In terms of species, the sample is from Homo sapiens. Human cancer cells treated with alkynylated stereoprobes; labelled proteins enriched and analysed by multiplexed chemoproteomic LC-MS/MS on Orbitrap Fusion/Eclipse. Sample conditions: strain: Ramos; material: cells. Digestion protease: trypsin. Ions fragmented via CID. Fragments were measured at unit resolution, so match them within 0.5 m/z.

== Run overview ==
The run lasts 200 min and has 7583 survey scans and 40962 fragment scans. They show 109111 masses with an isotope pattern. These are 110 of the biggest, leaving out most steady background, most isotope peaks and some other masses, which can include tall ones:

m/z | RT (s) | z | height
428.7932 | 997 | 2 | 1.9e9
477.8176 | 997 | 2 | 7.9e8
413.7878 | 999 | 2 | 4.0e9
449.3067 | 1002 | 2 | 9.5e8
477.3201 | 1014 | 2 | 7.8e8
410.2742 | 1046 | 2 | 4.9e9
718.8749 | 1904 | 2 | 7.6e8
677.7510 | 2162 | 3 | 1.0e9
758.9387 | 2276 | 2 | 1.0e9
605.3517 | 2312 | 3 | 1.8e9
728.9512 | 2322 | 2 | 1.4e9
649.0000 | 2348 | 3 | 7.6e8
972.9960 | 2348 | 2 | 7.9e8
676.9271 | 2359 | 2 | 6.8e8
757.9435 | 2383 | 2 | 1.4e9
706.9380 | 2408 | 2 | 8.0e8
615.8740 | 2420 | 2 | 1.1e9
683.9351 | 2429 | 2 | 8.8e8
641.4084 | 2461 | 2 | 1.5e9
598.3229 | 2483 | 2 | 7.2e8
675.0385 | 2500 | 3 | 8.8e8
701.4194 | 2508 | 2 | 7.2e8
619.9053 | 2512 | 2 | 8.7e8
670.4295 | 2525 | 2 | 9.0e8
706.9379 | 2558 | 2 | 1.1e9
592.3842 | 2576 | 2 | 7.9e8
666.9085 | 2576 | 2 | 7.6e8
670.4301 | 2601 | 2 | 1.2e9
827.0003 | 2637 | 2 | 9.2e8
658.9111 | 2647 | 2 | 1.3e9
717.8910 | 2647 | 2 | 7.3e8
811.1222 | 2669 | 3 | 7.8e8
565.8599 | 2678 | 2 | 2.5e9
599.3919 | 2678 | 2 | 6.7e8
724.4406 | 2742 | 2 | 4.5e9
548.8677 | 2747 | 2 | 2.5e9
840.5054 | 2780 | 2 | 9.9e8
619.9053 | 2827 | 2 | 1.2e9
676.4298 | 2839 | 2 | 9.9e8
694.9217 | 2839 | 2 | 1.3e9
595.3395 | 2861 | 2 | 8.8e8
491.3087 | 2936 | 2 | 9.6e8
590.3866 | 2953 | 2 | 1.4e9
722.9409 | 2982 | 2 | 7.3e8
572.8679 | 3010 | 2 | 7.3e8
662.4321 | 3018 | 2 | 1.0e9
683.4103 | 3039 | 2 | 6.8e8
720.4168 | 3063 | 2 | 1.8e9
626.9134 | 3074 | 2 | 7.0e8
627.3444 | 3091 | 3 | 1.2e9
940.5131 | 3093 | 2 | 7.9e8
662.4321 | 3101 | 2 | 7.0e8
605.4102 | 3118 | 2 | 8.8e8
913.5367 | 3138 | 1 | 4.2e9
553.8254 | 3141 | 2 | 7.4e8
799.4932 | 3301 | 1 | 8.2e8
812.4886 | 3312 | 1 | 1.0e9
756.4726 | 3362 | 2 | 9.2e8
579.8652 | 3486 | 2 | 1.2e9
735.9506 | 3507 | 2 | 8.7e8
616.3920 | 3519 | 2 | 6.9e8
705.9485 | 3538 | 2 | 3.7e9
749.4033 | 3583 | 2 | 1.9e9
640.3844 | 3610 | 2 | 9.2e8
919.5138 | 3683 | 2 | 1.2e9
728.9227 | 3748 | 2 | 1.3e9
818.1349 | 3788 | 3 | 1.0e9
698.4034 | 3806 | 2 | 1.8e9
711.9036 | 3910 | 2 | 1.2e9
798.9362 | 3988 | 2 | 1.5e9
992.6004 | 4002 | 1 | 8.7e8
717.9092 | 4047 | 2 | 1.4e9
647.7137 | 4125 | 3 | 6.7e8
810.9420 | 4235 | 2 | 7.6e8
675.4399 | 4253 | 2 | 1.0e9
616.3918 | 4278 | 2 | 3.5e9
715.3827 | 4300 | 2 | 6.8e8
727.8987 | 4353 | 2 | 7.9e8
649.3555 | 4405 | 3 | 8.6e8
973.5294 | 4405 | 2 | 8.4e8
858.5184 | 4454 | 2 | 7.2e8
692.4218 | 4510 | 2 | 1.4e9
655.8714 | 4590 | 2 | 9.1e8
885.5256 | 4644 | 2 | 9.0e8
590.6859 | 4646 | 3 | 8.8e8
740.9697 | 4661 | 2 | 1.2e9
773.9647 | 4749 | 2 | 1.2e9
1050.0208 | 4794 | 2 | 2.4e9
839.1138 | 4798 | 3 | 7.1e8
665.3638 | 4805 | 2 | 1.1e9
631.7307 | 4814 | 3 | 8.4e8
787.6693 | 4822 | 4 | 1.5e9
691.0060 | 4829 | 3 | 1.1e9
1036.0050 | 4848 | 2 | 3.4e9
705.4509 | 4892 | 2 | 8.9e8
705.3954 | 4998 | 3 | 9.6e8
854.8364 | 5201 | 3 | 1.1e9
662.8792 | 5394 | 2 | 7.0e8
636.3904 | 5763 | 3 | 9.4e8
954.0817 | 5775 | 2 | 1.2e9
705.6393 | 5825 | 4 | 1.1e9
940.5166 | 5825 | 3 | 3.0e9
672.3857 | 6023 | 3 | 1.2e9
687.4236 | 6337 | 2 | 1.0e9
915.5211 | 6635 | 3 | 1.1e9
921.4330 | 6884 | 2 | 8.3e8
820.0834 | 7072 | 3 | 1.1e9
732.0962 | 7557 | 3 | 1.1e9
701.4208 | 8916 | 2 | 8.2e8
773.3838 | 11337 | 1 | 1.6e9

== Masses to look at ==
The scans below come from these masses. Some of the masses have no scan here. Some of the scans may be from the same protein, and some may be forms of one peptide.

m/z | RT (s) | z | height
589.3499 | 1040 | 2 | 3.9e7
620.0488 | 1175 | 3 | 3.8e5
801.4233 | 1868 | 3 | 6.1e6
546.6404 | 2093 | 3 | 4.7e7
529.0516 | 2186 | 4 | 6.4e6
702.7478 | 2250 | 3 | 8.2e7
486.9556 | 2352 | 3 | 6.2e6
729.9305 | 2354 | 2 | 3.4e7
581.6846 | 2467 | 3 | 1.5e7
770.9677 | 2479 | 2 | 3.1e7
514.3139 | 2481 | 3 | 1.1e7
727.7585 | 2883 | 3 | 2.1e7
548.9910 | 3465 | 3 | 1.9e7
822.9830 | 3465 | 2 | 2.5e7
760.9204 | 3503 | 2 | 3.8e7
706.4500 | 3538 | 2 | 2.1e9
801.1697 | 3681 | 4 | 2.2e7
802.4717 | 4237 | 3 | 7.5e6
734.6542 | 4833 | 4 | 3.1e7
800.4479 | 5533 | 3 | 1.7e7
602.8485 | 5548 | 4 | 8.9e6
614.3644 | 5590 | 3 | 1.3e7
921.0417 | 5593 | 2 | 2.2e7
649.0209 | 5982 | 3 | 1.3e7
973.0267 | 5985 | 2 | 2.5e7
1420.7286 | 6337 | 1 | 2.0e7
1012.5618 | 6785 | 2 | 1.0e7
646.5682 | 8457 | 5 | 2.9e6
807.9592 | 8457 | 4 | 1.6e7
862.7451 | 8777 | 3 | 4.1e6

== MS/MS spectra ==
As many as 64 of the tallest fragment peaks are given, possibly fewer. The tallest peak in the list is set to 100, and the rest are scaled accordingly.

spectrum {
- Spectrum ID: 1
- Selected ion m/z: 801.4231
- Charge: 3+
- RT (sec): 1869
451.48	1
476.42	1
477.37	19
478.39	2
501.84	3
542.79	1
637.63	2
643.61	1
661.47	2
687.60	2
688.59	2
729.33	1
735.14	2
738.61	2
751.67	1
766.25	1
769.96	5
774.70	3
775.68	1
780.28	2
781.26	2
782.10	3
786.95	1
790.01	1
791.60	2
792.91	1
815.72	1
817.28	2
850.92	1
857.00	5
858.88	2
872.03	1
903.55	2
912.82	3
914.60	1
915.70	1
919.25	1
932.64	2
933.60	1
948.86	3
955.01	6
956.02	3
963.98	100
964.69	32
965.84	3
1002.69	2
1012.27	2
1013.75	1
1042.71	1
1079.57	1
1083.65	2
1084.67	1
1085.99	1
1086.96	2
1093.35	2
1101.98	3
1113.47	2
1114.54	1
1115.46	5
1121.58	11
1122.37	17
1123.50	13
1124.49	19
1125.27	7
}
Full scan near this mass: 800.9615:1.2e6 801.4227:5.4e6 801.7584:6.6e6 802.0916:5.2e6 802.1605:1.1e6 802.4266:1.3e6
Assignment: [TMTpro]-GDPSIASPVSSPC[Carbamidomethyl]RPVSSAAR
Estimated confidence: firm
Source protein: Midnolin (MIDN, Q504T8)
Interpreted peaks:
963.98,y19^2+
477.37,b2
774.70,b5
932.64,b7
478.39,b2 isotope
775.68,b5 isotope
933.60,b7 isotope

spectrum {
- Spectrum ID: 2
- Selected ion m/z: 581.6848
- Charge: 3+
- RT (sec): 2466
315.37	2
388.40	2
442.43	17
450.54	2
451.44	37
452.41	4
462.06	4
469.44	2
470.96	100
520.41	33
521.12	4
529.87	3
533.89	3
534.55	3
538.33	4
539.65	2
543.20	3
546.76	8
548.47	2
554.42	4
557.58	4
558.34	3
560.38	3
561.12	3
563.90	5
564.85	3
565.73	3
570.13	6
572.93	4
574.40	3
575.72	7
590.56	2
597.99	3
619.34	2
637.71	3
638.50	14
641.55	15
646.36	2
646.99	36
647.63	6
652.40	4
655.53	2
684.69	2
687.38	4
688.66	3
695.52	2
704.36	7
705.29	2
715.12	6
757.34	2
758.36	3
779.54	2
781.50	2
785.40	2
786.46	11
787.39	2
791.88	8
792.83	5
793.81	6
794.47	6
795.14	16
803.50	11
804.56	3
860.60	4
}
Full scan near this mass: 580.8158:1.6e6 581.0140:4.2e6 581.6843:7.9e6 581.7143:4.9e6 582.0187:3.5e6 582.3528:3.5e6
Assignment: ANEFLEVGK[TMTpro]K[TMTpro]
Estimated confidence: firm
Source protein: Eukaryotic translation initiation factor 3 subunit A (EIF3A, Q14152)
Interpreted peaks:
451.44,y1
442.43,y2^2+
470.96,y3^2+
641.55,y6^2+
779.54,y8^2+
704.36,b6
803.50,b7
860.60,b8
646.99,b9^2+
786.46,b7-NH3
520.41,y8^3+ or y4^2+
452.41,y1 isotope
705.29,b6 isotope
787.39,b7-NH3 isotope
804.56,b7 isotope

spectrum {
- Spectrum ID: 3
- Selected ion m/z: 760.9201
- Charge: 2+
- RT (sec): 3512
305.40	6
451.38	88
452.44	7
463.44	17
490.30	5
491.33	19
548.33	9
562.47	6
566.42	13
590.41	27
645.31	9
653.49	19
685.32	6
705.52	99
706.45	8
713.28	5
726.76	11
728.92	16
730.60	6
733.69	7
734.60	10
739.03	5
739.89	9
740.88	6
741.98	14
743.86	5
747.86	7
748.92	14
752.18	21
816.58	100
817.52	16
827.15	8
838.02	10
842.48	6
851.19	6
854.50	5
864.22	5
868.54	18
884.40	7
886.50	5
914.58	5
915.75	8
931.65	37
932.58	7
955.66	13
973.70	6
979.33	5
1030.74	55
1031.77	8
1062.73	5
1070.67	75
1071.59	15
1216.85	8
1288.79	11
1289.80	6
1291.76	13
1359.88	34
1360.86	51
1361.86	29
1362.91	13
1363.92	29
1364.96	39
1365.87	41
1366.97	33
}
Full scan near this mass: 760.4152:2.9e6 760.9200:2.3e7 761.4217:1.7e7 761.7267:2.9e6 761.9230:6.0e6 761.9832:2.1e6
Assignment: [TMTpro]-WVDYSDK[TMTpro]
Estimated confidence: firm
Source protein: Serine/threonine-protein kinase PLK1 (PLK1, P53350)
Interpreted peaks:
451.38,y1
566.42,y2
653.49,y3
816.58,y4
931.65,y5
1030.74,y6
491.33,b1
590.41,b2
705.52,b3
868.54,b4
955.66,b5
1070.67,b6
914.58,y5-NH3
463.44,a1
562.47,a2
752.18,parent-H2O^2+
452.44,y1 isotope
706.45,b3 isotope
817.52,y4 isotope
932.58,y5 isotope
1031.77,y6 isotope
1071.59,b6 isotope

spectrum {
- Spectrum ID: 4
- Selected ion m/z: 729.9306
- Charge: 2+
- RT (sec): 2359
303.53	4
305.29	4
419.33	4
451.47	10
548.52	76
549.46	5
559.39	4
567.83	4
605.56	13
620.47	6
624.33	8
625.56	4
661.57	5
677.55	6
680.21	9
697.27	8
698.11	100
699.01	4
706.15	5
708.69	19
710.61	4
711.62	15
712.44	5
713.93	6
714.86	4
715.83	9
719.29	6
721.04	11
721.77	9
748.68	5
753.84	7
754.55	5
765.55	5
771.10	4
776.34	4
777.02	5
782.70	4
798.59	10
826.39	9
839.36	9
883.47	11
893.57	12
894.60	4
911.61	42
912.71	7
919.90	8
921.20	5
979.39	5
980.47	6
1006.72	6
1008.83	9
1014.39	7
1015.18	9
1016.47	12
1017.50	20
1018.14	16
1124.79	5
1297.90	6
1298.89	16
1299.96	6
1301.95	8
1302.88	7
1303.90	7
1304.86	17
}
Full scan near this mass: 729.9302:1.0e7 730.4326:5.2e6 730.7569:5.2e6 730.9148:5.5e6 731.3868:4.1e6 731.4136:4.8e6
Assignment: [TMTpro]-NEYSIPK[TMTpro]
Estimated confidence: firm
Source protein: Serine/threonine-protein kinase PLK1 (PLK1, P53350)
Interpreted peaks:
451.47,y1
661.57,y3
748.68,y4
419.33,b1
711.62,b3
798.59,b4
1008.83,b6
548.52,y2 or b2
893.57,b5-H2O or y5-H2O
911.61,y5 or b5
721.04,parent-H2O^2+
712.44,b3 isotope

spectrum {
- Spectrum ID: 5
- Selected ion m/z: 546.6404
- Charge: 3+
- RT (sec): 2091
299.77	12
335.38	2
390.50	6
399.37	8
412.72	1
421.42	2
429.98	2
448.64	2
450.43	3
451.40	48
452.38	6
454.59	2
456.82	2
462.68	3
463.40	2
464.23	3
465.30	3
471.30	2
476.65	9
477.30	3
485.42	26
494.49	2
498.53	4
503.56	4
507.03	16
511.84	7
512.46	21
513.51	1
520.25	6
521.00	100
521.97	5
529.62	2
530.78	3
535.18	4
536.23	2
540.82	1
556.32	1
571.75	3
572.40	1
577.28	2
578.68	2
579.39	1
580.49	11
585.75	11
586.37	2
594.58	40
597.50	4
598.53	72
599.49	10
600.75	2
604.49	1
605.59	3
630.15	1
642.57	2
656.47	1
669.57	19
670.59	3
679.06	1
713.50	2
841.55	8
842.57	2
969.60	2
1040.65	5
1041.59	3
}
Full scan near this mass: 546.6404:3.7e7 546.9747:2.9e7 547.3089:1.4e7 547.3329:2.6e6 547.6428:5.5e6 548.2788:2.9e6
Assignment: LYHDIAQQAFK[TMTpro]
Estimated confidence: firm
Source protein: Eukaryotic translation initiation factor 3 subunit A (EIF3A, Q14152)
Interpreted peaks:
451.40,y1
598.53,y2
299.77,y2^2+
669.57,y3
335.38,y3^2+
399.37,y4^2+
713.50,b6
841.55,b7
969.60,b8
485.42,b8^2+
1040.65,b9
521.00,b9^2+
594.58,b10^2+
580.49,y2-H2O
476.65,b8-H2O^2+
585.75,b10-H2O^2+ or b10-NH3^2+
452.38,y1 isotope
599.49,y2 isotope
670.59,y3 isotope
842.57,b7 isotope
1041.59,b9 isotope

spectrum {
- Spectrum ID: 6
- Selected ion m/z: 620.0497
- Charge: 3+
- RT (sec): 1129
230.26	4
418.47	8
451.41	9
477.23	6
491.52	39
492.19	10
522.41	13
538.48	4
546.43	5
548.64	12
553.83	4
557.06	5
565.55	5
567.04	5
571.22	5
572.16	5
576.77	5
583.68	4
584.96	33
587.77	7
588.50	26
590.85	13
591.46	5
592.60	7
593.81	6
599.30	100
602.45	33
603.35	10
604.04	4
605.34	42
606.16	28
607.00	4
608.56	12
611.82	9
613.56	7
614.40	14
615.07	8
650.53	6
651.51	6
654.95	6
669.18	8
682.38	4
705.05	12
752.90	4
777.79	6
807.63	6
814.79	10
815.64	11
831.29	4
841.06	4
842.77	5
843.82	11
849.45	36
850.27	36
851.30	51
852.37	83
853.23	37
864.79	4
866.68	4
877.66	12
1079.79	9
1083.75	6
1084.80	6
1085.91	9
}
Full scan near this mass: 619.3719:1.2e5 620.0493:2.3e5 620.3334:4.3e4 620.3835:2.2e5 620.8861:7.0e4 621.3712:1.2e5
Assignment: [TMTpro]-K[TMTpro]EDNIQAK[TMTpro]
Estimated confidence: good
Source protein: La-related protein 7 (LARP7, Q4G0J3)
Interpreted peaks:
451.41,y1
522.41,y2
650.53,y3
877.66,y5
866.68,b2
491.52,b3^2+
548.64,b4^2+
605.34,b5^2+
669.18,b6^2+
614.40,parent-H2O^3+

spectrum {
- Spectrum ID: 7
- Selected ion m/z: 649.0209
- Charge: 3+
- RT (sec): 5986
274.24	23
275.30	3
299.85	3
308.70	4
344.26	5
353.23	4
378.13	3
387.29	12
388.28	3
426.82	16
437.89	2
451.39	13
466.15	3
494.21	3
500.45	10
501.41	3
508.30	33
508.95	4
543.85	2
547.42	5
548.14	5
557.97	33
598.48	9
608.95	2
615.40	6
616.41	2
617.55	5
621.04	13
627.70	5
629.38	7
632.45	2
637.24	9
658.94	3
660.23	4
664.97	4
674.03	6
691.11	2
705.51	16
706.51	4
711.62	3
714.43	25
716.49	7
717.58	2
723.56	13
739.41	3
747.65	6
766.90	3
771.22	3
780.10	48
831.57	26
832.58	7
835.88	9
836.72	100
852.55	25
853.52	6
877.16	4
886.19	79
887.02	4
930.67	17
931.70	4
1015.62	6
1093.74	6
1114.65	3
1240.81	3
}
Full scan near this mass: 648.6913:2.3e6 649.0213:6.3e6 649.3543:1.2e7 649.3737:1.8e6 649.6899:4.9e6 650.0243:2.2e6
Assignment: [TMTpro]-QNSAFYVDSELLVR
Estimated confidence: firm
Source protein: Cell death regulator Aven (AVEN, Q9NQS1)
Interpreted peaks:
274.24,y2
387.29,y3
500.45,y4
629.38,y5
716.49,y6
831.57,y7
930.67,y8
1093.74,y9
1240.81,y10
621.04,y10^2+
705.51,b4
852.55,b5
426.82,b5^2+
1015.62,b6
508.30,b6^2+
1114.65,b7
557.97,b7^2+
615.40,b8^2+
658.94,b9^2+
723.56,b10^2+
780.10,b11^2+
836.72,b12^2+
886.19,b13^2+
714.43,b10-H2O^2+
388.28,y3 isotope
501.41,y4 isotope
706.51,b4 isotope
717.58,y6 isotope
832.58,y7 isotope
853.52,b5 isotope
931.70,y8 isotope

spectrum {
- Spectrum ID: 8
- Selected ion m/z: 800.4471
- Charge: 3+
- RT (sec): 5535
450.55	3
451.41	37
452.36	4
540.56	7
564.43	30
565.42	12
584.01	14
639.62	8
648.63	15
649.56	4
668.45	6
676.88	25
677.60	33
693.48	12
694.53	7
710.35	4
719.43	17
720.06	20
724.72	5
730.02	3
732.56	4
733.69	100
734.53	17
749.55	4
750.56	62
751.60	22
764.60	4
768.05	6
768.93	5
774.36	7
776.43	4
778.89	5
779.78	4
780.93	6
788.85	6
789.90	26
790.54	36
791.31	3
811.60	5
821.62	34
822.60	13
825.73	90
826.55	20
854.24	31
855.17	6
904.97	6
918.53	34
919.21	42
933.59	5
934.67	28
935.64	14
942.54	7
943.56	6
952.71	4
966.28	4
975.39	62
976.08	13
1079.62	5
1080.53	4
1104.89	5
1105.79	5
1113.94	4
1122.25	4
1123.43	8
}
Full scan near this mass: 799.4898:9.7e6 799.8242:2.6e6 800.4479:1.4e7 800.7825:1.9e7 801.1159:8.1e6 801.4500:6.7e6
Assignment: [TMTpro]-EITYMHSEGILAGELK[TMTpro]
Estimated confidence: firm
Source protein: Glutamine--fructose-6-phosphate aminotransferase [isomerizing] 1 (GFPT1, Q06210) (or a close relative)
Interpreted peaks:
451.41,y1
564.43,y2
693.48,y3
750.56,y4
821.62,y5
934.67,y6
1104.89,y8
811.60,b4
942.54,b5
1079.62,b6
584.01,b7^2+
648.63,b8^2+
676.88,b9^2+
733.69,b10^2+
789.90,b11^2+
825.73,b12^2+
854.24,b13^2+
918.53,b14^2+
975.39,b15^2+
732.56,y4-H2O
639.62,b8-H2O^2+
452.36,y1 isotope
565.42,y2 isotope
751.60,y4 isotope
822.60,y5 isotope
935.64,y6 isotope
1080.53,b6 isotope

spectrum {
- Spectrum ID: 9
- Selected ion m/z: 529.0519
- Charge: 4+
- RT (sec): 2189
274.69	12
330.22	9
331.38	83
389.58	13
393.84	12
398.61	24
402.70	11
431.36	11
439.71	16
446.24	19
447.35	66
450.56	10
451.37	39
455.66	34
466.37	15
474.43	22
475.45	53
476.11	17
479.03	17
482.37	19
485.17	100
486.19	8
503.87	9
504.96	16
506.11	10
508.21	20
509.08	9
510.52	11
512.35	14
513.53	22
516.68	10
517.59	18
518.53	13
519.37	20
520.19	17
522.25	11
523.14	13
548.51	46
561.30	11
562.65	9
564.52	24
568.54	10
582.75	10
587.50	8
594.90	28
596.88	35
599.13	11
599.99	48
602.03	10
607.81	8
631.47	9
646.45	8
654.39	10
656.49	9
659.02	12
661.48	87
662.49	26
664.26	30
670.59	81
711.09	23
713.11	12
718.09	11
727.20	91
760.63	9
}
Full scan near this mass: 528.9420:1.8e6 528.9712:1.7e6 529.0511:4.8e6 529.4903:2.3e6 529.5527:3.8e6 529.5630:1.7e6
Assignment: SEHK[TMTpro]LSTDHIPILYR
Estimated confidence: firm
Source protein: Glutamine--fructose-6-phosphate aminotransferase [isomerizing] 1 (GFPT1, Q06210)
Interpreted peaks:
451.37,y3
661.48,y5
331.38,y5^2+
587.50,y12^3+
450.56,b5^2+
602.03,b8^2+
670.59,b9^2+
727.20,b10^2+
485.17,b10^3+
564.52,y4 or y9^2+
662.49,y5 isotope

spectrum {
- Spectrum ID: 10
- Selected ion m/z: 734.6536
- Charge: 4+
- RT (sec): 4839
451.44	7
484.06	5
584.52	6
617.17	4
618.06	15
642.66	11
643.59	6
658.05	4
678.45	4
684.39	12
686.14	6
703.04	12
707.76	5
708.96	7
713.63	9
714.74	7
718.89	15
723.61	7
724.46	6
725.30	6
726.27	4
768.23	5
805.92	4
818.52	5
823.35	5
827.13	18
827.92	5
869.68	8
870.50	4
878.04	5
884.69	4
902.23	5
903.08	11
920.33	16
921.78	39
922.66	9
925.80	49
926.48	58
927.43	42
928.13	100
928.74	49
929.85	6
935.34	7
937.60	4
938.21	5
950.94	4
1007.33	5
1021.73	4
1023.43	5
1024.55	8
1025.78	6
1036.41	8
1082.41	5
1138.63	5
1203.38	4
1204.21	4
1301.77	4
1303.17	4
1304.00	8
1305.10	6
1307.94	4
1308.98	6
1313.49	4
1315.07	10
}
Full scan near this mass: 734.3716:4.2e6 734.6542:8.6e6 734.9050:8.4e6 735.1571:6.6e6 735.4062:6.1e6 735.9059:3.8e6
Assignment: [TMTpro]-SQTDK[TMTpro]DYYQLQAILEAERR
Estimated confidence: firm
Source protein: Rho-associated protein kinase 1 (ROCK1, Q13464)
Interpreted peaks:
827.13,y13^2+
884.69,y14^2+
642.66,b6^2+
869.68,b9^2+
926.48,b10^2+
1138.63,b14^2+
1203.38,b15^2+
1303.17,b17^2+

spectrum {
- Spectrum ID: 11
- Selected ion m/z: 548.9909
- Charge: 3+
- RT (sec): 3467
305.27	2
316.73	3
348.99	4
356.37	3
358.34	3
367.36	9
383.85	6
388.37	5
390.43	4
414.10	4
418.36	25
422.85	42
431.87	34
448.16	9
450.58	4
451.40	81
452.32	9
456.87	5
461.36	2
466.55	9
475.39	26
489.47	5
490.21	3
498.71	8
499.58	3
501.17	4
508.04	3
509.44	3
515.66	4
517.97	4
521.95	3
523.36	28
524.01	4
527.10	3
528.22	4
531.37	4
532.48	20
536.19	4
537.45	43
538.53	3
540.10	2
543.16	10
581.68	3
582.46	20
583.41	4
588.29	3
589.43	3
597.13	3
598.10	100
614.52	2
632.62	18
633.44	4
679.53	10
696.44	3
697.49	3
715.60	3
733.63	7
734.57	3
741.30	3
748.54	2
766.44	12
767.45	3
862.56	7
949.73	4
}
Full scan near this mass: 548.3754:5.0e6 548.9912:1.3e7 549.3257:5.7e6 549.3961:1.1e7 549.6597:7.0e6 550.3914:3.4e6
Assignment: [TMTpro]-ITITESNMK[TMTpro]
Estimated confidence: firm
Source protein: Wee1-like protein kinase (WEE1, P30291)
Interpreted peaks:
451.40,y1
582.46,y2
696.44,y3
456.87,y5^2+
418.36,b1
632.62,b3
733.63,b4
367.36,b4^2+
862.56,b5
431.87,b5^2+
949.73,b6
475.39,b6^2+
532.48,b7^2+
598.10,b8^2+
679.53,y3-NH3
766.44,y4-NH3
422.85,b5-H2O^2+
466.55,b6-H2O^2+
523.36,b7-H2O^2+
390.43,a1
543.16,parent-H2O^3+
452.32,y1 isotope
583.41,y2 isotope
633.44,b3 isotope
734.57,b4 isotope
767.45,y4-NH3 isotope

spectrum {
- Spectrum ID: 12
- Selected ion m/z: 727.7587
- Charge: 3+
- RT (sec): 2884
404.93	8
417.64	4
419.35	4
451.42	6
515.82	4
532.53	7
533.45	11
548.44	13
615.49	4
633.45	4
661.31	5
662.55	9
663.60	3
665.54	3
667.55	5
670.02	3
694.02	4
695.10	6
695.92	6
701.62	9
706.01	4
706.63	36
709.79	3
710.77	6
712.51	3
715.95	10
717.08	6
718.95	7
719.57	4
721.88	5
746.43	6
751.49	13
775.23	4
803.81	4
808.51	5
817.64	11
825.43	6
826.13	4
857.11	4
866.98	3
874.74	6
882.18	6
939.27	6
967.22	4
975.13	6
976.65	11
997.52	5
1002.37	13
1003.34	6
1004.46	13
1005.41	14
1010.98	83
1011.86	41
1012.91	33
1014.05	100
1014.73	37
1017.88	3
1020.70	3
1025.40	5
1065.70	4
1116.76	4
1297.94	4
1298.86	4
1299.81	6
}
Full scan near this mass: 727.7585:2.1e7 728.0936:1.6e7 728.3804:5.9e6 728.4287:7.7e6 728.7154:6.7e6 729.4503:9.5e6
Assignment: [TMTpro]-NLTLQLEQESNK[TMTpro]R
Estimated confidence: good
Source protein: Rho-associated protein kinase 1 (ROCK1, Q13464)
Interpreted peaks:
808.51,y4
1065.70,y6
533.45,y6^2+
825.43,y11^2+
882.18,y12^2+
419.35,b1
532.53,b2
633.45,b3
746.43,b4
1116.76,b7
1004.46,b12^2+

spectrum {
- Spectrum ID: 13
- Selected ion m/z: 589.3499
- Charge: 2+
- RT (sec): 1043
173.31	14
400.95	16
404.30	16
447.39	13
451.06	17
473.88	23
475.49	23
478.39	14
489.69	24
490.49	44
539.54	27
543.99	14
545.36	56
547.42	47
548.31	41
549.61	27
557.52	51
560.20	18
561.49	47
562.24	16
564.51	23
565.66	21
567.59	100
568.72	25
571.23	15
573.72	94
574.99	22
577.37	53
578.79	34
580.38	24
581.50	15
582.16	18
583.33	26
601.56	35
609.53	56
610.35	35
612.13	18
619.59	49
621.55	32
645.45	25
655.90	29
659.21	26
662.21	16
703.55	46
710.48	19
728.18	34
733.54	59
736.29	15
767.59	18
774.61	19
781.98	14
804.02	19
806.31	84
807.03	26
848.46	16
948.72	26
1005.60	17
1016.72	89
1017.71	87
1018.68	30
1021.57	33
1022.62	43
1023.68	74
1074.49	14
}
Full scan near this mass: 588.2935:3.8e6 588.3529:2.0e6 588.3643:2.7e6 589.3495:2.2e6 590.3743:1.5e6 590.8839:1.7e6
Assignment: [TMTpro]-GLPTTTQR
Estimated confidence: tentative
Interpreted peaks:
404.30,y3
703.55,y6
475.49,b2
774.61,b5
447.39,a2
580.38,parent-H2O^2+

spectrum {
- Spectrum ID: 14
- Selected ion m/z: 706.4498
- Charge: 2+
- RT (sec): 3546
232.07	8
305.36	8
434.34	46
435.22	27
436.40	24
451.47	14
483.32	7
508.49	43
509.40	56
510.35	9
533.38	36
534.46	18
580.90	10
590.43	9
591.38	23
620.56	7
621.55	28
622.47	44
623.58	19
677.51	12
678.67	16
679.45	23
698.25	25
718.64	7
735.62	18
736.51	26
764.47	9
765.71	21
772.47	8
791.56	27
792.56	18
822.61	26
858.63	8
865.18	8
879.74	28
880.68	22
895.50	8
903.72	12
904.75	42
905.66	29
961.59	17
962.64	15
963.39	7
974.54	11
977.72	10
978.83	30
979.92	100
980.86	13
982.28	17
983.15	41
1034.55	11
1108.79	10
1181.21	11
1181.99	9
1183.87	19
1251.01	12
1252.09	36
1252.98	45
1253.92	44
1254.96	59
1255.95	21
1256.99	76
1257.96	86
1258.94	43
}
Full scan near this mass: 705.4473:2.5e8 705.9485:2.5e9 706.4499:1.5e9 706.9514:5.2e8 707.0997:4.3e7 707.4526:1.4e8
Assignment: [TMTpro]-EVGSIIGK[TMTpro] with an M+1 precursor
Estimated confidence: fair
Source protein: Poly(rC)-binding protein 1 (PCBP1, Q15365) (or a close relative), if the peptide is right
Interpreted peaks:
451.47,y1
508.49,y2
621.55,y3
977.72,y7
434.34,b1
533.38,b2
590.43,b3
677.51,b4
903.72,b6
772.47,b5-H2O

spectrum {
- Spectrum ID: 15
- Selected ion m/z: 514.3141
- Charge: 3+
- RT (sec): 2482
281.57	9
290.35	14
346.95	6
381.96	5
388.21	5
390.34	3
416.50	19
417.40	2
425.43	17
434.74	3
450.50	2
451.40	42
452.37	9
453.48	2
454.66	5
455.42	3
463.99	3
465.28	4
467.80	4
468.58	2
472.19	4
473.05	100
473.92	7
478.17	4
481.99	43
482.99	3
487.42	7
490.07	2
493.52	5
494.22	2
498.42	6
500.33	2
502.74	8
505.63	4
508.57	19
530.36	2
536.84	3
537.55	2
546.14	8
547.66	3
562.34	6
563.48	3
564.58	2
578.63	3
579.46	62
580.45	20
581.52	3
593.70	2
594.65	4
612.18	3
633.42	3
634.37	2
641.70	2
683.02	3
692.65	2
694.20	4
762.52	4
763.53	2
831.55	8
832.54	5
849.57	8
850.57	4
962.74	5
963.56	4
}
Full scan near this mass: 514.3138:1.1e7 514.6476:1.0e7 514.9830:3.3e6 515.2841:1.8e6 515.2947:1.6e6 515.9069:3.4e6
Assignment: [TMTpro]-SLQESLQK[TMTpro]
Estimated confidence: firm
Source protein: Rho-associated protein kinase 1 (ROCK1, Q13464)
Interpreted peaks:
451.40,y1
579.46,y2
290.35,y2^2+
692.65,y3
390.34,y4^2+
633.42,b3
762.52,b4
849.57,b5
425.43,b5^2+
962.74,b6
481.99,b6^2+
487.42,b2-H2O
831.55,b5-H2O
416.50,b5-H2O^2+
473.05,b6-H2O^2+
508.57,parent-H2O^3+
452.37,y1 isotope
580.45,y2 isotope
763.53,b4 isotope
832.54,b5-H2O isotope
850.57,b5 isotope
963.56,b6 isotope

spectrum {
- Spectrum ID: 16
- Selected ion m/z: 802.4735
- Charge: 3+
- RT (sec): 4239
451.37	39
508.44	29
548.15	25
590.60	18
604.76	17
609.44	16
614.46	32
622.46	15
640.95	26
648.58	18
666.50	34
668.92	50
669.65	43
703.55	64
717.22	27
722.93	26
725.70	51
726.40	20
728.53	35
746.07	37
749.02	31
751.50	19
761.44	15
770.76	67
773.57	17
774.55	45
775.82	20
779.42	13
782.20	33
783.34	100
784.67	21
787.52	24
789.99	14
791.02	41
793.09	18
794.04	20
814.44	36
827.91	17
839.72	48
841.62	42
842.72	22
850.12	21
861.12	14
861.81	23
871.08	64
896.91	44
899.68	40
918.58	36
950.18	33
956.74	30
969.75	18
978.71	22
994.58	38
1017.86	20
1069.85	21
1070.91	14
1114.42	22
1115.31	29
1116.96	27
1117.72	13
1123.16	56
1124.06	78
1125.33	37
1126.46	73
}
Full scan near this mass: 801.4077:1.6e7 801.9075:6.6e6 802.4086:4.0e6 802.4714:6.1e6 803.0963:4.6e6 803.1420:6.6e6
Assignment: [TMTpro]-EK[TMTpro]NNLEIDLNYK[TMTpro]
Estimated confidence: firm
Source protein: Rho-associated protein kinase 1 (ROCK1, Q13464)
Interpreted peaks:
451.37,y1
614.46,y2
728.53,y3
841.62,y4
956.74,y5
1069.85,y6
770.76,y10^2+
548.15,b4^2+
604.76,b5^2+
668.92,b6^2+
725.70,b7^2+
783.34,b8^2+
839.72,b9^2+
896.91,b10^2+
842.72,y4 isotope
1070.91,y6 isotope

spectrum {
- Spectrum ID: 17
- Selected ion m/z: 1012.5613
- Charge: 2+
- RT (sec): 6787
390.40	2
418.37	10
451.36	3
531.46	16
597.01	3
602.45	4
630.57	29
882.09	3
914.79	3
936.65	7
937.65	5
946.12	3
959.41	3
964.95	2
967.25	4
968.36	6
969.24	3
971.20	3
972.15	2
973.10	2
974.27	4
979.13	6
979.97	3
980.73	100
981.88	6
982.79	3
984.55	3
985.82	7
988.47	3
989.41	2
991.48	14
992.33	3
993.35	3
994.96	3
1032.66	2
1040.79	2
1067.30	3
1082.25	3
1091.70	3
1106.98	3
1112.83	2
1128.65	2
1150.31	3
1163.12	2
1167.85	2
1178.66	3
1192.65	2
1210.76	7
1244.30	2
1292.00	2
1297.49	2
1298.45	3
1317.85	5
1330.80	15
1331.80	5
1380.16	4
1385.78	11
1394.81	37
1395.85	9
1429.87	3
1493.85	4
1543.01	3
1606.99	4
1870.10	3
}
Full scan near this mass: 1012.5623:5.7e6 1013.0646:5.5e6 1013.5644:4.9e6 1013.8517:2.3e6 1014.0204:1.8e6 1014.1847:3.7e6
Assignment: [TMTpro]-LLVPSPEGM[Oxidation]SEIYLR
Estimated confidence: firm
Source protein: Fermitin family homolog 3 (FERMT3, Q86UX7)
Interpreted peaks:
451.36,y3
984.55,y8
1210.76,y10
1394.81,y12
1493.85,y13
1606.99,y14
418.37,b1
531.46,b2
630.57,b3
1040.79,b7
1331.80,b10
1192.65,y10-H2O
390.40,a1
1395.85,y12 isotope

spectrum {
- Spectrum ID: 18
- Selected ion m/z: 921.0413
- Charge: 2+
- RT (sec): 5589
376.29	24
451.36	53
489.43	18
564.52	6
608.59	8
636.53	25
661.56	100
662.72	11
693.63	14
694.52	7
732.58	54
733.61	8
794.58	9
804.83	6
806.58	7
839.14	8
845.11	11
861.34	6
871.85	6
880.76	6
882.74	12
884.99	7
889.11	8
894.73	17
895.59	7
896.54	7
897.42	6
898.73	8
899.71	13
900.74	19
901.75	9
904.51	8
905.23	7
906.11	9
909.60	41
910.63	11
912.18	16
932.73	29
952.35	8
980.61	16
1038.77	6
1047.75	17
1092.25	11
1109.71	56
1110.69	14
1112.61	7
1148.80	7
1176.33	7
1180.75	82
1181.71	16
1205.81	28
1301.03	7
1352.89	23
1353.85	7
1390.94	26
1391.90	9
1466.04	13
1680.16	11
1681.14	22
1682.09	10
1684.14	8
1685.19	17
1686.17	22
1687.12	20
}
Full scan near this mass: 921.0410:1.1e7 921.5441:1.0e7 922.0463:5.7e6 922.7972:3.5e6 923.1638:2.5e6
Assignment: [TMTpro]-ALFGTDAEAPIK[TMTpro]
Estimated confidence: firm
Source protein: E3 ubiquitin-protein ligase RNF144B (RNF144B, Q7Z419)
Interpreted peaks:
451.36,y1
564.52,y2
661.56,y3
732.58,y4
932.73,y6
1047.75,y7
1148.80,y8
1205.81,y9
1352.89,y10
1466.04,y11
376.29,b1
489.43,b2
636.53,b3
693.63,b4
794.58,b5
909.60,b6
980.61,b7
1109.71,b8
1180.75,b9
1390.94,b11
608.59,a3
912.18,parent-H2O^2+
662.72,y3 isotope
694.52,b4 isotope
733.61,y4 isotope
910.63,b6 isotope
1110.69,b8 isotope
1181.71,b9 isotope
1353.85,y10 isotope
1391.90,b11 isotope

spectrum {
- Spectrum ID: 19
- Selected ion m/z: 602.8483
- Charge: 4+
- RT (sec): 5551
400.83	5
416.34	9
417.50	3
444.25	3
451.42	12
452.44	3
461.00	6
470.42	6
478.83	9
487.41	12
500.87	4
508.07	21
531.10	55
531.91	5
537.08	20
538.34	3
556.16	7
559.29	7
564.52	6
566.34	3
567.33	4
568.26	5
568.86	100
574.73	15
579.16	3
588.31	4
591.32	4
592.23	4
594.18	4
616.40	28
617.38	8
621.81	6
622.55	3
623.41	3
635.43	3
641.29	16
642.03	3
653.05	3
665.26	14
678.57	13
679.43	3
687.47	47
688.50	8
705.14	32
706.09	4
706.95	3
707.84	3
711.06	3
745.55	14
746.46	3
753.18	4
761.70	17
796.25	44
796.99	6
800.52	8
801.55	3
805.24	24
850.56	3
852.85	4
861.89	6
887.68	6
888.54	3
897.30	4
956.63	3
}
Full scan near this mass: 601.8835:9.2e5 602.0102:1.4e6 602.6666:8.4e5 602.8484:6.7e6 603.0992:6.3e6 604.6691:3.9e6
Assignment: [TMTpro]-ILEAHQNVAQLSLAEAQLR
Estimated confidence: firm
Source protein: Fermitin family homolog 3 (FERMT3, Q86UX7)
Interpreted peaks:
416.34,y3
487.41,y4
616.40,y5
687.47,y6
800.52,y7
500.87,y9^2+
705.14,b10^2+
761.70,b11^2+
805.24,b12^2+
850.56,b5-H2O
796.25,b12-H2O^2+
417.50,y3 isotope
617.38,y5 isotope
688.50,y6 isotope
801.55,y7 isotope

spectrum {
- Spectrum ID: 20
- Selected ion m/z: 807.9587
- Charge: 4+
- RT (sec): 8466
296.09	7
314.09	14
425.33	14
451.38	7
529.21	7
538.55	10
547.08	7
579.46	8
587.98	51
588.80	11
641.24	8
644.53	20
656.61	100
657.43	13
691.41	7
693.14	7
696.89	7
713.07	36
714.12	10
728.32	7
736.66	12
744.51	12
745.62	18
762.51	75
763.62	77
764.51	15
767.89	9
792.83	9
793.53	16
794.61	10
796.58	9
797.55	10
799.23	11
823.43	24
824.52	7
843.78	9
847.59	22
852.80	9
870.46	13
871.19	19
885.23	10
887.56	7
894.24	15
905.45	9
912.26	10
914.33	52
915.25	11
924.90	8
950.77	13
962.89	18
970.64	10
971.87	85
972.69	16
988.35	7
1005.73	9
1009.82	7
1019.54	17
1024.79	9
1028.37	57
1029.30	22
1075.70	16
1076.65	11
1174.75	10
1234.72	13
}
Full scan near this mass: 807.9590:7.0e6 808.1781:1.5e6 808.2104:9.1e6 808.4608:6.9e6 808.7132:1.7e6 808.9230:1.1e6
Assignment: [TMTpro]-LEGSAPTDVLDSLTTIPELK[TMTpro]DHLR
Estimated confidence: firm
Source protein: Fermitin family homolog 3 (FERMT3, Q86UX7)
Interpreted peaks:
425.33,y3
656.61,y8^2+
763.62,y10^2+
914.33,y13^2+
971.87,y14^2+
1028.37,y15^2+
823.43,y19^3+
691.41,b4
762.51,b5
1075.70,b8
1174.75,b9
587.98,b9^2+
745.62,b12^2+
852.80,b14^2+
744.51,b5-H2O
736.66,b12-H2O^2+
894.24,b15-H2O^2+
950.77,b16-H2O^2+
713.07,y9^2+ or y16-H2O^3+
1076.65,b8 isotope

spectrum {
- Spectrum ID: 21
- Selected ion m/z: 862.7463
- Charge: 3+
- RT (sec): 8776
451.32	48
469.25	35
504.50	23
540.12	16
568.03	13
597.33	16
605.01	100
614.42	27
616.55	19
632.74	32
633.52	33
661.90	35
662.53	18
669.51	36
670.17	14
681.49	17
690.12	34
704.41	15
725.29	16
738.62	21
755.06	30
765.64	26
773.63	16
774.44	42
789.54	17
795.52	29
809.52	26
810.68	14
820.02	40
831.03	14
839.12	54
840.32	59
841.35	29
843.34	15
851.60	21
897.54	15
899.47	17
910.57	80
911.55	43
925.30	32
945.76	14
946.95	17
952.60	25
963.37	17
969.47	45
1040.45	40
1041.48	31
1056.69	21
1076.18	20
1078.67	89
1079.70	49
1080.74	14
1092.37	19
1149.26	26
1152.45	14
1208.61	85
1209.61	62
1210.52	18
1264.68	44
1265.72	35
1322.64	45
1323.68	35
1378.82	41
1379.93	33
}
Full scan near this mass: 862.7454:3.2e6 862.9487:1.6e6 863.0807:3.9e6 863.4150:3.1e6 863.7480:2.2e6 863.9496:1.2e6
Assignment: [TMTpro]-VFLMDPAWNPAAEDQC[Carbamidomethyl]FDR
Estimated confidence: firm
Source protein: Helicase-like transcription factor (HLTF, Q14527)
Interpreted peaks:
597.33,y4
725.29,y5
840.32,y6
969.47,y7
1040.45,y8
1208.61,y10
605.01,y10^2+
1322.64,y11
661.90,y11^2+
755.06,y12^2+
839.12,y14^2+
1092.37,y18^2+
795.52,b4
910.57,b5
504.50,b6^2+
1078.67,b7
1264.68,b8
1378.82,b9
690.12,b9^2+
738.62,b10^2+
809.52,b12^2+
1149.26,b17^2+
841.35,y6 isotope
911.55,b5 isotope
1041.48,y8 isotope
1079.70,b7 isotope
1209.61,y10 isotope
1265.72,b8 isotope
1323.68,y11 isotope
1379.93,b9 isotope

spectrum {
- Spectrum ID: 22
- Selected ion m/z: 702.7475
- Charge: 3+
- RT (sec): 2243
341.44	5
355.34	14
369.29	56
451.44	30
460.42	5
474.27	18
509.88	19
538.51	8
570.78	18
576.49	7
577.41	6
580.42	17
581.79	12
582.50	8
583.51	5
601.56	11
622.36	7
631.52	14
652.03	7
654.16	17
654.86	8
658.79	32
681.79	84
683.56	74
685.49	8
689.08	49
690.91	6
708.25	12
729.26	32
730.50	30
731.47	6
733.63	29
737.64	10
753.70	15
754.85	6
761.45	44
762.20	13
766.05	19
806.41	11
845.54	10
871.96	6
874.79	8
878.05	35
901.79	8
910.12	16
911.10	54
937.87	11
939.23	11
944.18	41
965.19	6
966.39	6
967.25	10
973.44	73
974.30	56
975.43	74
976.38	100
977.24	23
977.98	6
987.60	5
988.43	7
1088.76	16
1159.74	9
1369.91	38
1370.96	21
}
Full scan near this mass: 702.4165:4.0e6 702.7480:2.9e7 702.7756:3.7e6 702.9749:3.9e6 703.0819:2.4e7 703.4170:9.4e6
Assignment: [TMTpro]-K[TMTpro]PLAGSVDEQNALR
Estimated confidence: firm
Source protein: Wee1-like protein kinase (WEE1, P30291)
Interpreted peaks:
601.56,y5
845.54,y7
1088.76,y10
1159.74,y11
580.42,y11^2+
1369.91,y13
685.49,y13^2+
737.64,b1
369.29,b1^2+
509.88,b4^2+
538.51,b5^2+
631.52,b7^2+
689.08,b8^2+
753.70,b9^2+
874.79,b11^2+
910.12,b12^2+
341.44,y3-H2O
1370.96,y13 isotope

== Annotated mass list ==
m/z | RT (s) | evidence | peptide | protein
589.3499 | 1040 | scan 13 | [TMTpro]-GLPTTTQR (uncertain) | -
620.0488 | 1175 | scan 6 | [TMTpro]-K[TMTpro]EDNIQAK[TMTpro] | LARP7
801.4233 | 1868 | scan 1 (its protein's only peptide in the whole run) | [TMTpro]-GDPSIASPVSSPC[Carbamidomethyl]RPVSSAAR | MIDN (rests on one peptide)
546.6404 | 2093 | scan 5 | LYHDIAQQAFK[TMTpro] | EIF3A
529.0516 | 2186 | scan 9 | SEHK[TMTpro]LSTDHIPILYR | GFPT1
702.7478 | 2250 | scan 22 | [TMTpro]-K[TMTpro]PLAGSVDEQNALR | WEE1
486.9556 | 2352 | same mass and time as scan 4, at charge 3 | [TMTpro]-NEYSIPK[TMTpro] | PLK1
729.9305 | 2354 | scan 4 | [TMTpro]-NEYSIPK[TMTpro] | PLK1
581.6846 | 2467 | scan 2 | ANEFLEVGK[TMTpro]K[TMTpro] | EIF3A
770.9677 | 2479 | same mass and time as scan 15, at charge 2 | [TMTpro]-SLQESLQK[TMTpro] | ROCK1
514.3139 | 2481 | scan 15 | [TMTpro]-SLQESLQK[TMTpro] | ROCK1
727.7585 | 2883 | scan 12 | [TMTpro]-NLTLQLEQESNK[TMTpro]R | ROCK1
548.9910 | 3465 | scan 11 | [TMTpro]-ITITESNMK[TMTpro] | WEE1
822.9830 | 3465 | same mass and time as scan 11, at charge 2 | [TMTpro]-ITITESNMK[TMTpro] | WEE1
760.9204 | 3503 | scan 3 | [TMTpro]-WVDYSDK[TMTpro] | PLK1
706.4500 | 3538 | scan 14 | [TMTpro]-EVGSIIGK[TMTpro] with an M+1 precursor (uncertain) | PCBP1 (or a close relative), if the peptide is right
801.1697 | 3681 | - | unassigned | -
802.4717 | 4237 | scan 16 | [TMTpro]-EK[TMTpro]NNLEIDLNYK[TMTpro] | ROCK1
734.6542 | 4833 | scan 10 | [TMTpro]-SQTDK[TMTpro]DYYQLQAILEAERR | ROCK1
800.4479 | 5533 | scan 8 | [TMTpro]-EITYMHSEGILAGELK[TMTpro] | GFPT1 (or a close relative)
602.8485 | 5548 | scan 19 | [TMTpro]-ILEAHQNVAQLSLAEAQLR | FERMT3
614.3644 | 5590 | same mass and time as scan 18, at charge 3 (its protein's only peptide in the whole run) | [TMTpro]-ALFGTDAEAPIK[TMTpro] | RNF144B (rests on one peptide)
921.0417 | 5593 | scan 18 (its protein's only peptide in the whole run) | [TMTpro]-ALFGTDAEAPIK[TMTpro] | RNF144B (rests on one peptide)
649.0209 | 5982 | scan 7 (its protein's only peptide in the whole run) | [TMTpro]-QNSAFYVDSELLVR | AVEN (rests on one peptide)
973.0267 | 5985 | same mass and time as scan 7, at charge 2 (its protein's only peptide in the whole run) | [TMTpro]-QNSAFYVDSELLVR | AVEN (rests on one peptide)
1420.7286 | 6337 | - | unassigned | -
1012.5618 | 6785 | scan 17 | [TMTpro]-LLVPSPEGM[Oxidation]SEIYLR | FERMT3
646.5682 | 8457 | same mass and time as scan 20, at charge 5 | [TMTpro]-LEGSAPTDVLDSLTTIPELK[TMTpro]DHLR | FERMT3
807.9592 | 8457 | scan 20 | [TMTpro]-LEGSAPTDVLDSLTTIPELK[TMTpro]DHLR | FERMT3
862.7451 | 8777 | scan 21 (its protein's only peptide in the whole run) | [TMTpro]-VFLMDPAWNPAAEDQC[Carbamidomethyl]FDR | HLTF (rests on one peptide)

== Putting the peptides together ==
- Scans 2 and 5: 2 peptides of Eukaryotic translation initiation factor 3 subunit A (EIF3A, Q14152). These scans cover residues 15-24 and 173-183 of its 1382 residues.
- Scans 3 and 4: 2 peptides of Serine/threonine-protein kinase PLK1 (PLK1, P53350). These scans cover residues 266-272 and 414-420 of its 603 residues.
- Scans 8 and 9: 2 peptides of Glutamine--fructose-6-phosphate aminotransferase [isomerizing] 1 (GFPT1, Q06210). These scans cover residues 213-227 and 579-594 of its 699 residues. 1 of the peptides could also come from a close relative.
- Scans 10, 12, 15 and 16: 4 peptides of Rho-associated protein kinase 1 (ROCK1, Q13464). These scans cover residues 423-430, 597-615, 665-676 and 771-783 of its 1354 residues.
- Scans 11 and 22: 2 peptides of Wee1-like protein kinase (WEE1, P30291). These scans cover residues 284-292 and 332-345 of its 646 residues.
- Scans 17, 19 and 20: 3 peptides of Fermitin family homolog 3 (FERMT3, Q86UX7). These scans cover residues 334-357, 424-438 and 524-542 of its 667 residues.